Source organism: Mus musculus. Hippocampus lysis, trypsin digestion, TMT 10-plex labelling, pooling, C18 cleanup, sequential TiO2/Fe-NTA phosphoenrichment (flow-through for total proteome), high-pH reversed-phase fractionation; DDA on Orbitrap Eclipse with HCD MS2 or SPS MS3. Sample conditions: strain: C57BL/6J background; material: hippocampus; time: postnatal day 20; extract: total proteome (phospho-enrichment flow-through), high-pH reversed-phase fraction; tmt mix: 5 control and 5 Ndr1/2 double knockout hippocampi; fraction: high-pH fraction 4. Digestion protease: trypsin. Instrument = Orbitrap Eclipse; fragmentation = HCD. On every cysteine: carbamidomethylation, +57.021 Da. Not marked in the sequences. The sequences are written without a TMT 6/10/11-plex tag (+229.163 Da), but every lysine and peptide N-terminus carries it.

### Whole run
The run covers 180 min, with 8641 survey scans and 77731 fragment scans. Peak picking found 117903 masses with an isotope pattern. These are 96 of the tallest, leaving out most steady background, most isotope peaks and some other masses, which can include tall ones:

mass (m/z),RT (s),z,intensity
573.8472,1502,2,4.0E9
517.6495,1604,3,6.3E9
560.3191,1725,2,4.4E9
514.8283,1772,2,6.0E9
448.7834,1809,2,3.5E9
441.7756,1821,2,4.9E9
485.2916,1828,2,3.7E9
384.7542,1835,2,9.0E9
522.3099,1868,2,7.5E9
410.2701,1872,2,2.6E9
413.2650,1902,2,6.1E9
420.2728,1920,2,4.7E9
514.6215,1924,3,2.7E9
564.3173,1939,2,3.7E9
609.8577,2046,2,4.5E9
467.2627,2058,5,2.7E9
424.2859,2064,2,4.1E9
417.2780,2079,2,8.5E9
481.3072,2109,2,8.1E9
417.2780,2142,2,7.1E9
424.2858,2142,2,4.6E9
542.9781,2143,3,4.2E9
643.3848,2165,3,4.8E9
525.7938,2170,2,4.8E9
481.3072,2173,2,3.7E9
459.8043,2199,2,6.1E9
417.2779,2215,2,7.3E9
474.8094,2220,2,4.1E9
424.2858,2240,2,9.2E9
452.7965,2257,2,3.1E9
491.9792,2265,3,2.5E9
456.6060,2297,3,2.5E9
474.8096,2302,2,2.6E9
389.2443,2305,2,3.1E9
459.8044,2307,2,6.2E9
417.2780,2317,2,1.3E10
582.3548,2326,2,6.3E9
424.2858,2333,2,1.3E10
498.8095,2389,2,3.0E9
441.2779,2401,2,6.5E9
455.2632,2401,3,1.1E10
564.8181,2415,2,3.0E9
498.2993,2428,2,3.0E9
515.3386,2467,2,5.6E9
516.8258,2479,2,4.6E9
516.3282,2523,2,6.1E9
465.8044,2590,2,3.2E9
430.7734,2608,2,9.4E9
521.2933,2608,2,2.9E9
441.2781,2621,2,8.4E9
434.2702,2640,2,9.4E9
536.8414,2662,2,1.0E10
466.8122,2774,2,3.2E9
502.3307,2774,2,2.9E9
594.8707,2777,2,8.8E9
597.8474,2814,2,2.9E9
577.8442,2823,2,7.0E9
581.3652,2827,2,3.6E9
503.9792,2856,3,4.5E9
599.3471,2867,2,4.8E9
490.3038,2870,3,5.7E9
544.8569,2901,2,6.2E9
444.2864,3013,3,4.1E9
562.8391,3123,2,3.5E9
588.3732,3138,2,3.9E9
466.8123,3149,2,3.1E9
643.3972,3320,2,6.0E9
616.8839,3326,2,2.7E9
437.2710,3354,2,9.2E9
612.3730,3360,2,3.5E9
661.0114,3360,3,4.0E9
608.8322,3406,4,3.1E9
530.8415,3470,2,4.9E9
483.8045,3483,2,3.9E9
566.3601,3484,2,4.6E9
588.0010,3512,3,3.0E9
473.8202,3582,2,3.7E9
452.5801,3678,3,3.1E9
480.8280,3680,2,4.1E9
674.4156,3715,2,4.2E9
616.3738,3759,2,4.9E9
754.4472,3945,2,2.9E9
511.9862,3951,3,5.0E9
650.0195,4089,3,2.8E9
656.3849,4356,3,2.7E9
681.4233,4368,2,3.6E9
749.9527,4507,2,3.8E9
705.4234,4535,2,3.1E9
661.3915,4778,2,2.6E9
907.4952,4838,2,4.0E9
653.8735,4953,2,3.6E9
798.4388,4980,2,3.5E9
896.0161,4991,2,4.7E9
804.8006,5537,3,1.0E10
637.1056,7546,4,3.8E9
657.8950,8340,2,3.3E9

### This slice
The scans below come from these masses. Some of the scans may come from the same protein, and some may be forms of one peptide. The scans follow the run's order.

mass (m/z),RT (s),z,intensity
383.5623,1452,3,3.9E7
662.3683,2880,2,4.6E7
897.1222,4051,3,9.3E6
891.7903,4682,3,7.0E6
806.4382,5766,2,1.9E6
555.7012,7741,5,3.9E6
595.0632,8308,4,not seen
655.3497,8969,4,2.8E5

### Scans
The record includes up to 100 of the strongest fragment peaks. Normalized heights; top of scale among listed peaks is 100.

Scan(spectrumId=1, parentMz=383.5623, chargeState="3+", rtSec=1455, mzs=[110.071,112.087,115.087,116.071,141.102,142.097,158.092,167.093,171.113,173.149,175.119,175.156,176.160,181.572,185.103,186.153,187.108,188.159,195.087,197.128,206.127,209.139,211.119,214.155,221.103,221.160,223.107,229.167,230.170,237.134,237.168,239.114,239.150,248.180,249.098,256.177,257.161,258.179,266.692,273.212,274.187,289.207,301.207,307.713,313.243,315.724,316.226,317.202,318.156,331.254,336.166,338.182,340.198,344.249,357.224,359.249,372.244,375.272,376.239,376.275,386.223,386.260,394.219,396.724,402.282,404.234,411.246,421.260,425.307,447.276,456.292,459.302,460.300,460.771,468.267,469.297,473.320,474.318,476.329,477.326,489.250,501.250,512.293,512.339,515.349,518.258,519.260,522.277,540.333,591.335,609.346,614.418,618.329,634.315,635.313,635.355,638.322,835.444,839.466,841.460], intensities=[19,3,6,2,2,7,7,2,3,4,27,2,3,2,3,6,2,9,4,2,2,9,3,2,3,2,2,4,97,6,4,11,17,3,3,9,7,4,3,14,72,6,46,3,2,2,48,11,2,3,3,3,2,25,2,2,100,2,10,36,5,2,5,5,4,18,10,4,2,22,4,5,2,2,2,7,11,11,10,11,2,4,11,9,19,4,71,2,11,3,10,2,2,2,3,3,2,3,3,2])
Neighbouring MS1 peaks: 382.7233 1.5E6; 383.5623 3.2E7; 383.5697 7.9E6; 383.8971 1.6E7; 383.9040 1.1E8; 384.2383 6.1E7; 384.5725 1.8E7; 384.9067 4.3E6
What each peak is: y1 +R (175.12) | y2 +V (274.19) | y3 +H (411.25) | y3(2+) (206.13) | y4 +T (512.29) | y5 +P (609.35) | b1 +A (301.21) | b2 +A (372.24) | b3 +P (469.30) | b4 +A (540.33) | y1-17 (158.09) | y2-18 (256.18) | y2-17 (257.16) | y3-17 (394.22) | y5-18 (591.34) | a1 (273.21) | a2 (344.25) | a4 (512.34) | int PTH-18 (318.16) | int PTH (336.17) | int THV (338.18) | imm H (110.07) | imm R-17 (112.09) | whole tag (230.17)
Best match: AAPAPTHVR, high, 99%
Source protein: Neurosecretory protein VGF (Vgf, Q0VGU4)

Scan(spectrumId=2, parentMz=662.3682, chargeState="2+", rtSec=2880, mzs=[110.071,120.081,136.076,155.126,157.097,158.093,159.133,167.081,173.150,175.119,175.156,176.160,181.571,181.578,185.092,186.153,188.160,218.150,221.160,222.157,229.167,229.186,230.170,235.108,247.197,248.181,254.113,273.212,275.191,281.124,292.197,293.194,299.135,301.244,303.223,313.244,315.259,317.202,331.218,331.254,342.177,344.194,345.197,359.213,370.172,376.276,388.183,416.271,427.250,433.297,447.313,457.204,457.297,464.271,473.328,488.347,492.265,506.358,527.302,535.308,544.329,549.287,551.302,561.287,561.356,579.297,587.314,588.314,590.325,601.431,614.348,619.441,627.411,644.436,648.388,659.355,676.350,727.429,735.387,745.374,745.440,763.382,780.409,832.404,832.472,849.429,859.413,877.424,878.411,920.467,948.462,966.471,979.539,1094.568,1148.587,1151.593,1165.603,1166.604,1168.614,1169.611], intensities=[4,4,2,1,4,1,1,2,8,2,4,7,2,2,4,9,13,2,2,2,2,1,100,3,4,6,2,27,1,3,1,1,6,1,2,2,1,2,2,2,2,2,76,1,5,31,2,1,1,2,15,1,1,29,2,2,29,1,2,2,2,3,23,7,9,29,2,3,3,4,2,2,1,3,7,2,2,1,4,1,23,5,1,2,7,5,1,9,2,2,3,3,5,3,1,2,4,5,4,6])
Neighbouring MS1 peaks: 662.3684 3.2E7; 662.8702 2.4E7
What each peak is: y1 +K (376.28) | y2 +A (447.31) | y3 +N (561.36) | y4 +S (648.39) | y5 +P (745.44) | y6 +S (832.47) | y7 +F (979.54) | b1 +D (345.20) | b2 +F (492.27) | b3 +S (579.30) | b4 +P (676.35) | b5 +S (763.38) | b6 +N (877.42) | b7 +A (948.46) | y3-17 (544.33) | y5-18 (727.43) | b3-18 (561.29) | b5-18 (745.37) | b6-18 (859.41) | a1 (317.20) | a2 (464.27) | a3 (551.30) | a5 (735.39) | a6 (849.43) | a7 (920.47) | int SP-28 (157.10) | int SP-18 (167.08) | int SP (185.09) | int FS (235.11) | int PSN-18 (281.12) | int PSN (299.14) | int PSNA (370.17) | imm F (120.08) | whole tag (230.17)
Best match: DFSPSNAK, high, 99%
Source protein: Neurosecretory protein VGF (Vgf, Q0VGU4)

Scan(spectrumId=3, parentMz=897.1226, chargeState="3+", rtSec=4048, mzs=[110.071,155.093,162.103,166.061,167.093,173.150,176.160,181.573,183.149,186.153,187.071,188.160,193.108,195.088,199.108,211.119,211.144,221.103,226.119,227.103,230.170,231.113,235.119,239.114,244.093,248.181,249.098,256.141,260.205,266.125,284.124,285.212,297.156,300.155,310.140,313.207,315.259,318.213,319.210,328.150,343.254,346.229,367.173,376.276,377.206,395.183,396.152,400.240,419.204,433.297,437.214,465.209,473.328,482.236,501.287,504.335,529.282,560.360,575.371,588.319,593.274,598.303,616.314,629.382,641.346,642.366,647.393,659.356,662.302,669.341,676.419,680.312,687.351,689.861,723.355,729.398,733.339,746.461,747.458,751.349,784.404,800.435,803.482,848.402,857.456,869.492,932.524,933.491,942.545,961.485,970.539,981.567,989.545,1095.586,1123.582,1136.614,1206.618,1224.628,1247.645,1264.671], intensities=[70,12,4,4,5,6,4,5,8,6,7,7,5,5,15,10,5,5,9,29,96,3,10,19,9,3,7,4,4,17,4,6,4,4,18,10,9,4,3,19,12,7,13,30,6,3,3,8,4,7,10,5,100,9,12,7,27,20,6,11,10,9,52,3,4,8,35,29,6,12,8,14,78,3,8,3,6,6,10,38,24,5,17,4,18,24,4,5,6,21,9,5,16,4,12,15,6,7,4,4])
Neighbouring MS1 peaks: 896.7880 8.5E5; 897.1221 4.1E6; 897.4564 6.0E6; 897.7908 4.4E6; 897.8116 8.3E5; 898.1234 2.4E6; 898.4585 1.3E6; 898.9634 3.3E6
What each peak is: y1 +K (376.28) | y2 +P (473.33) | y3 +S (560.36) | y4 +S (647.39) | y5 +V (746.46) | y6 +G (803.48) | y7 +E (932.52) | y8 +G (989.55) | y9 +F (1136.61) | y10 +Q (1264.67) | b1 +M(ox) (377.21) | b3 +SE (593.27) | b4 +S (680.31) | b5 +A (751.35) | b6 +P (848.40) | b7 +L (961.49) | y4-18 (629.38) | y10-17 (1247.65) | b2-64 (400.24) | b3-64 (529.28) | b4-64 (616.31) | b4-18 (662.30) | b5-64 (687.35) | b5-18 (733.34) | b6-64 (784.40) | b9-64 (1123.58) | b10-64 (1224.63) | a5 (723.36) | a7 (933.49) | int GEG (244.09) | int PET-18 (310.14) | int PET (328.15) | int THQ (367.17) | int PETH (465.21) | imm H (110.07) | whole tag (230.17)
Best match: M(ox)SESAPLPETHQFGEGVSSPK, high, 99%
Source protein: Neurosecretory protein VGF (Vgf, Q0VGU4)

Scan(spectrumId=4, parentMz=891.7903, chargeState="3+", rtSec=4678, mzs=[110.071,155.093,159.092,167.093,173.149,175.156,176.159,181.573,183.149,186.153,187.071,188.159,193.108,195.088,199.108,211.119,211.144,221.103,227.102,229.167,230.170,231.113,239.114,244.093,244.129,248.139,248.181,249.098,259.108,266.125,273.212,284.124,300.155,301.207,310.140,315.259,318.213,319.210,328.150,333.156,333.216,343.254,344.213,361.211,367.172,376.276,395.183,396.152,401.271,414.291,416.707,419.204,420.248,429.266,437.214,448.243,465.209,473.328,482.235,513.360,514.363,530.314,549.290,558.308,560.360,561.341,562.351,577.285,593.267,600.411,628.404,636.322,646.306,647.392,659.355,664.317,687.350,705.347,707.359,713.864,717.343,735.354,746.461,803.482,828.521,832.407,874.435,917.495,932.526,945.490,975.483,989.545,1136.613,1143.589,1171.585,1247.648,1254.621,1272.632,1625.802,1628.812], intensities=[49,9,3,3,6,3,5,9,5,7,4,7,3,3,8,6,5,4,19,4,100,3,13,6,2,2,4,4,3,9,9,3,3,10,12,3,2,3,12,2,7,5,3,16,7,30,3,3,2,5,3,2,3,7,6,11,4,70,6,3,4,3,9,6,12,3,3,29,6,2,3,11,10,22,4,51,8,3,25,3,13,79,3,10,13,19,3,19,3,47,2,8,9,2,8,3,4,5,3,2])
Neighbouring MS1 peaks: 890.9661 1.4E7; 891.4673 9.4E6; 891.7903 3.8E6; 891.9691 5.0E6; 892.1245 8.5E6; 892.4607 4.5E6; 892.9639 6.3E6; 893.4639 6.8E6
Relative to scan 3, the neutral mass is about 16.00 Da lighter. Recurring here: scan 3's y2, y3, y4, y5, y6, y7, y8 and y9. Moved by the same mass: scan 3's b1 to 361.21, b3 to 577.29, b4 to 664.32, b5 to 735.35, b6 to 832.41.
What each peak is: y1 +K (376.28) | y2 +P (473.33) | y3 +S (560.36) | y4 +S (647.39) | y5 +V (746.46) | y6 +G (803.48) | y7 +E (932.53) | y8 +G (989.55) | y9 +F (1136.61) | b1 +M (361.21) | b2 +S (448.24) | b3 +E (577.29) | b4 +S (664.32) | b5 +A (735.35) | b6 +P (832.41) | b7 +L (945.49) | b9 +PE (1171.59) | b10 +T (1272.63) | b11(2+) +H (705.35) | y10-17 (1247.65) | b4-18 (646.31) | b5-18 (717.34) | b10-18 (1254.62) | a1 (333.22) | a2 (420.25) | a3 (549.29) | a4 (636.32) | a5 (707.36) | a7 (917.50) | a9 (1143.59) | int PL-28 (183.15) | int GE (187.07) | int PE-28 (199.11) | int TH-28 (211.12) | int PL (211.14) | int TH-18 (221.10) | int PE (227.10) | int TH (239.11) | int GEG (244.09) | int GVS (244.13) | int HQ (266.13) | int PET-18 (310.14) | int PET (328.15) | int QFG (333.16) | int THQ (367.17) | int PETH (465.21) | int PETHQ (593.27) | imm H (110.07) | whole tag (230.17)
Best match: MSESAPLPETHQFGEGVSSPK, high, 99%
Source protein: Neurosecretory protein VGF (Vgf, Q0VGU4)

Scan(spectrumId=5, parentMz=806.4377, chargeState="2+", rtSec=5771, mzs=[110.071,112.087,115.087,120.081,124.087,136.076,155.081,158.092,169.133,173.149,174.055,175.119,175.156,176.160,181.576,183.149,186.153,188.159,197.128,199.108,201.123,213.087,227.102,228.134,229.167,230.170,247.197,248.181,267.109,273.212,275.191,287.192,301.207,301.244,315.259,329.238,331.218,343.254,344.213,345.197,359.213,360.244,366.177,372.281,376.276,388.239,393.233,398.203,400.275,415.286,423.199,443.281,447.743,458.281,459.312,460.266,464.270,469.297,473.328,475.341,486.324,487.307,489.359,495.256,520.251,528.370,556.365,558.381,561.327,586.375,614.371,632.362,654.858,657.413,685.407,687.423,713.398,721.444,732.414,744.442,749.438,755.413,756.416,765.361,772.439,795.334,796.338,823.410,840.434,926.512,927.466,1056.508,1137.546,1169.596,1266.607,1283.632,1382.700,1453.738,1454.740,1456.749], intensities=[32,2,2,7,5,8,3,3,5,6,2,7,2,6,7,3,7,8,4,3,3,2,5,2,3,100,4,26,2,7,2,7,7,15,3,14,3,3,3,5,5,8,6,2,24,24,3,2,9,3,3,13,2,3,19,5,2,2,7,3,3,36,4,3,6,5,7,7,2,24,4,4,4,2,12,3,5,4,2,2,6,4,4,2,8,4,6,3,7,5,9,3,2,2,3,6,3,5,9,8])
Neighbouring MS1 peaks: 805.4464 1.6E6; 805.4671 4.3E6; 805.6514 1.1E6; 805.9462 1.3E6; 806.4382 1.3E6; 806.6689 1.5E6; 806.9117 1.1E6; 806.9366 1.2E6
What each peak is: y3 +RVW (460.27) | y7 (840.43) | y8 +S (927.47) | y9 +E (1056.51) | y10 +L (1169.60) | y11 +N (1283.63) | b1 +V (329.24) | b2 +N (443.28) | b3 +L (556.37) | b4 +E (685.41) | b5 +S (772.44) | b7 +PG (926.51) | b10(2+) +PER (654.86) | y7-17 (823.41) | y11-17 (1266.61) | b5-17 (755.41) | a1 (301.24) | a2 (415.29) | a3 (528.37) | a4 (657.41) | a5 (744.44) | imm R-17 (112.09) | whole tag (230.17)
Best match: VNLESPGPERVW, high, 99%
Source protein: Neurosecretory protein VGF (Vgf, Q0VGU4)

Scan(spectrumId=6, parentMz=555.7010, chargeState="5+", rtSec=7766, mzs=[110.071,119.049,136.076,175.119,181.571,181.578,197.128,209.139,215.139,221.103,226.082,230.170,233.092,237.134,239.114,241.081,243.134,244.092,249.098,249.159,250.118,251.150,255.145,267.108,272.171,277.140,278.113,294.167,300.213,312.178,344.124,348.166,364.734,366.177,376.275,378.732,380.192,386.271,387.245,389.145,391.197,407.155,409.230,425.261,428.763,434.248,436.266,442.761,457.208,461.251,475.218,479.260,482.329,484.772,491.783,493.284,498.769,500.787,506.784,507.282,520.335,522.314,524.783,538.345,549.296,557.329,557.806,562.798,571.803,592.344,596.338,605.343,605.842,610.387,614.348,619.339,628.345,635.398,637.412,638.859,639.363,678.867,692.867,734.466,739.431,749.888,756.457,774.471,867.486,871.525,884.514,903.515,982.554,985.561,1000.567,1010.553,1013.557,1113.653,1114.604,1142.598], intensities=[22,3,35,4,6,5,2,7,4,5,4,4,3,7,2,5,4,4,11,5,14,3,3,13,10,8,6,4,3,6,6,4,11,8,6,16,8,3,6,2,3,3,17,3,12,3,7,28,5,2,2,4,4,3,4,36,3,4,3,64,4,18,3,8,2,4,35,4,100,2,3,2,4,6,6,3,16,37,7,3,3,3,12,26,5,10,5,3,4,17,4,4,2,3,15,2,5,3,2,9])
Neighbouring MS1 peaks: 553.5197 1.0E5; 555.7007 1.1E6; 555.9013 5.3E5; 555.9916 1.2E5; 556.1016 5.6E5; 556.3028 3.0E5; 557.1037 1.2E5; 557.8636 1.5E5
What each peak is: y2 +RP (272.17) | y3 +H (409.23) | y4 +L (522.31) | y5 +L (635.40) | y6 +V (734.47) | y7 +H (871.53) | y7(2+) (436.27) | y8 +E (1000.57) | y8(2+) (500.79) | y9 +I (1113.65) | y9(2+) (557.33) | y10(2+) +Y (638.86) | b1 +R (386.27) | b4 +LQE (756.46) | b4(2+) (378.73) | b5 +Q (884.51) | b5(2+) (442.76) | b6 +E (1013.56) | b6(2+) (507.28) | b7 +E (1142.60) | b7(2+) (571.80) | b8(2+) +L (628.35) | b9(2+) +E (692.87) | b10(2+) +N (749.89) | y2-17 (255.15) | y8-18 (982.55) | y8-18(2+) (491.78) | b2-17 (482.33) | b3-17 (610.39) | b4-17 (739.43) | b5-17 (867.49) | b5-17(2+) (434.25) | b6-17(2+) (498.77) | b7-18(2+) (562.80) | b8-18(2+) (619.34) | a6 (985.56) | a7 (1114.60) | int HV-28 (209.14) | int EL-28 (215.14) | int EN-18 (226.08) | int HV (237.13) | int EH-28 (239.11) | int EL (243.13) | int EN (244.09) | int EH-18 (249.10) | int NY-28 (250.12) | int LH (251.15) | int EH (267.11) | int NY (278.11) | int HR (294.17) | int EHV-18 (348.17) | int EHV (366.18) | int IEH (380.19) | int ENY-18 (389.15) | int NYI (391.20) | int ENY (407.16) | int IEHV (479.26) | int LLHR (520.34) | imm H (110.07) | imm Y (136.08) | whole tag (230.17) | y10(2+)+i (639.36)
Best match: RLQEQEELENYIEHVLLHRP, high, 99%
Source protein: Neurosecretory protein VGF (Vgf, Q0VGU4)

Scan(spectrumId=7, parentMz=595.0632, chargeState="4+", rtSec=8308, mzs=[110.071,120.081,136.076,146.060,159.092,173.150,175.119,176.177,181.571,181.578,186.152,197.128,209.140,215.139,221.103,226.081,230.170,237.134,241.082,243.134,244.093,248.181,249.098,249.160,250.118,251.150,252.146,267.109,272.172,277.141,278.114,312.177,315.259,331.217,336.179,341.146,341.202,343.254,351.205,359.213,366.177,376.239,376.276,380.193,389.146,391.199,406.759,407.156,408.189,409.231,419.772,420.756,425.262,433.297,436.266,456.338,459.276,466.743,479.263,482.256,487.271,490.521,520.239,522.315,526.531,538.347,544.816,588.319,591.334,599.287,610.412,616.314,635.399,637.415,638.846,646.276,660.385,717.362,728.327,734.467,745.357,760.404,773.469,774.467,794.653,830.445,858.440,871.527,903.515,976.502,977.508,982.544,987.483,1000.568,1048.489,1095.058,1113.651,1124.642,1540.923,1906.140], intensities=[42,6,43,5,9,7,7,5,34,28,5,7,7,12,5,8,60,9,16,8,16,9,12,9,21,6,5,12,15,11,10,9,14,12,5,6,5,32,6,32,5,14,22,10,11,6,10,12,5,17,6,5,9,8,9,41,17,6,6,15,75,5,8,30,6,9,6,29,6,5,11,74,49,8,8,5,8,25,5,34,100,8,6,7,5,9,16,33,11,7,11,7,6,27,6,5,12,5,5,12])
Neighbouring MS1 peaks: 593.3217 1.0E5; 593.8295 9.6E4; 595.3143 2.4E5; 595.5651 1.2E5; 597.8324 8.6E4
Relative to scan 6, this peptide measures about 397.24 Da lighter. The peaks in common include scan 6's y3, y4, y5, y6, y7, y7(2+), y8 and y9. Moved by the same mass: that scan's b4 to 359.21 (b1 here), b5 to 487.27 (b2 here), b6 to 616.31 (b3 here), b7 to 745.36 (b4 here).
What each peak is: y2 +RP (272.17) | y3 +H (409.23) | y4 +L (522.32) | y5 +L (635.40) | y6 +V (734.47) | y7 +H (871.53) | y7(2+) (436.27) | y8 +E (1000.57) | y9 +I (1113.65) | y12(2+) +ENY (760.40) | b1 +E (359.21) | b2 +Q (487.27) | b3 +E (616.31) | b4 +E (745.36) | b5 +L (858.44) | b6 +E (987.48) | b3-17 (599.29) | b4-17 (728.33) | b14-17(2+) (976.50) | a1 (331.22) | a2 (459.28) | a3 (588.32) | a4 (717.36) | a5 (830.45) | int HV-28 (209.14) | int EL-28 (215.14) | int EN-18 (226.08) | int HV (237.13) | int EL (243.13) | int EN (244.09) | int EH-18 (249.10) | int NY-28 (250.12) | int LH (251.15) | int EH (267.11) | int NY (278.11) | int EHV (366.18) | int IEH (380.19) | int ENY-18 (389.15) | int NYI (391.20) | int ENY (407.16) | int IEHV (479.26) | int LENY (520.24) | imm H (110.07) | imm Y (136.08) | whole tag (230.17)
Best match: EQEELENYIEHVLLHRP, high, 99%
Source protein: Neurosecretory protein VGF (Vgf, Q0VGU4)

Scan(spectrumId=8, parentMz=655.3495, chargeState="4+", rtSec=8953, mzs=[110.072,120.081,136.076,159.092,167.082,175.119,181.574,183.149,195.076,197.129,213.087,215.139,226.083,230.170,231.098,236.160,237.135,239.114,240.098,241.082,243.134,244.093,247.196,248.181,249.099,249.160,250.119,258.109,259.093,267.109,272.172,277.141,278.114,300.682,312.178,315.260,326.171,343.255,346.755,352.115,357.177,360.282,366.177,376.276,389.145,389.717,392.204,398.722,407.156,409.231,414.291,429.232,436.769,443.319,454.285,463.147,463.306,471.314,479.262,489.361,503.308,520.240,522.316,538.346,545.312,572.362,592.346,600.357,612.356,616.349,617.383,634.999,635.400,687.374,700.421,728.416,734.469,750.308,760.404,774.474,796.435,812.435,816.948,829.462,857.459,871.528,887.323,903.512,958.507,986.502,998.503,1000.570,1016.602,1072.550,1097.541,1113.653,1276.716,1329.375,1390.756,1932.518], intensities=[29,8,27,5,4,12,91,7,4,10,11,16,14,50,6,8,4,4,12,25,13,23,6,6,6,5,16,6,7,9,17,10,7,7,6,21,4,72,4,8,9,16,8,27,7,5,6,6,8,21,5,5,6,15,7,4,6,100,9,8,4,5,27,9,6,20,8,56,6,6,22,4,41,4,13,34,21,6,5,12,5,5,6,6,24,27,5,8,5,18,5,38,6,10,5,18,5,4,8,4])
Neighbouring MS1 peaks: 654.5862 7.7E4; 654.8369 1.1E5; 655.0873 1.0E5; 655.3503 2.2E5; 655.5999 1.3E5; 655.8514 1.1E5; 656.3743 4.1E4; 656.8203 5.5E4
Compared with scan 6, the neutral mass is about 156.10 Da lighter. The peaks in common include that scan's y2, y3, y4, y5, y6, y7, y8 and y9. Moved by the same mass: scan 6's b4 to 600.36 (b3 here), b5 to 728.42 (b4 here), b6 to 857.46 (b5 here), b7 to 986.50 (b6 here).
What each peak is: y2 +RP (272.17) | y3 +H (409.23) | y4 +L (522.32) | y5 +L (635.40) | y6 +V (734.47) | y7 +H (871.53) | y8 +E (1000.57) | y9 +I (1113.65) | y10 +Y (1276.72) | y11 +N (1390.76) | y12(2+) +E (760.40) | y13(2+) +L (816.95) | b1 +L (343.26) | b2 +Q (471.31) | b3 +E (600.36) | b4 +Q (728.42) | b5 +E (857.46) | b6 +E (986.50) | y3-17 (392.20) | y11-17(2+) (687.37) | b2-17 (454.29) | a1 (315.26) | a2 (443.32) | a3 (572.36) | a4 (700.42) | a5 (829.46) | a6 (958.51) | int EL-28 (215.14) | int EN-18 (226.08) | int EE-28 (231.10) | int HV (237.14) | int EH-28 (239.11) | int QE-18 (240.10) | int EE-18 (241.08) | int EL (243.13) | int EN (244.09) | int EH-18 (249.10) | int NY-28 (250.12) | int QE (258.11) | int EE (259.09) | int EH (267.11) | int NY (278.11) | int LEN (357.18) | int EHV (366.18) | int ENY-18 (389.15) | int ENY (407.16) | int HVLL (463.31) | int IEHV (479.26) | int LENY (520.24) | imm H (110.07) | imm Y (136.08) | whole tag (230.17)
Best match: LQEQEELENYIEHVLLHRP, high, 99%
Source protein: Neurosecretory protein VGF (Vgf, Q0VGU4)

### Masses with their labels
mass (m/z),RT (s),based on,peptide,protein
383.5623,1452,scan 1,AAPAPTHVR,Vgf
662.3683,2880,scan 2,DFSPSNAK,Vgf
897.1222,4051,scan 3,M(ox)SESAPLPETHQFGEGVSSPK,Vgf
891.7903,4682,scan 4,MSESAPLPETHQFGEGVSSPK,Vgf
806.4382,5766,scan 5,VNLESPGPERVW,Vgf
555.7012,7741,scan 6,RLQEQEELENYIEHVLLHRP,Vgf
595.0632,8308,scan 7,EQEELENYIEHVLLHRP,Vgf
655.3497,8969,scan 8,LQEQEELENYIEHVLLHRP,Vgf

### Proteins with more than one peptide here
- Scans 1, 2, 3, 4, 5, 6, 7 and 8: 7 peptides of Neurosecretory protein VGF (Vgf, Q0VGU4). These scans cover residues 171-178, 198-209, 238-258, 500-508 and 598-617 of its 617 residues.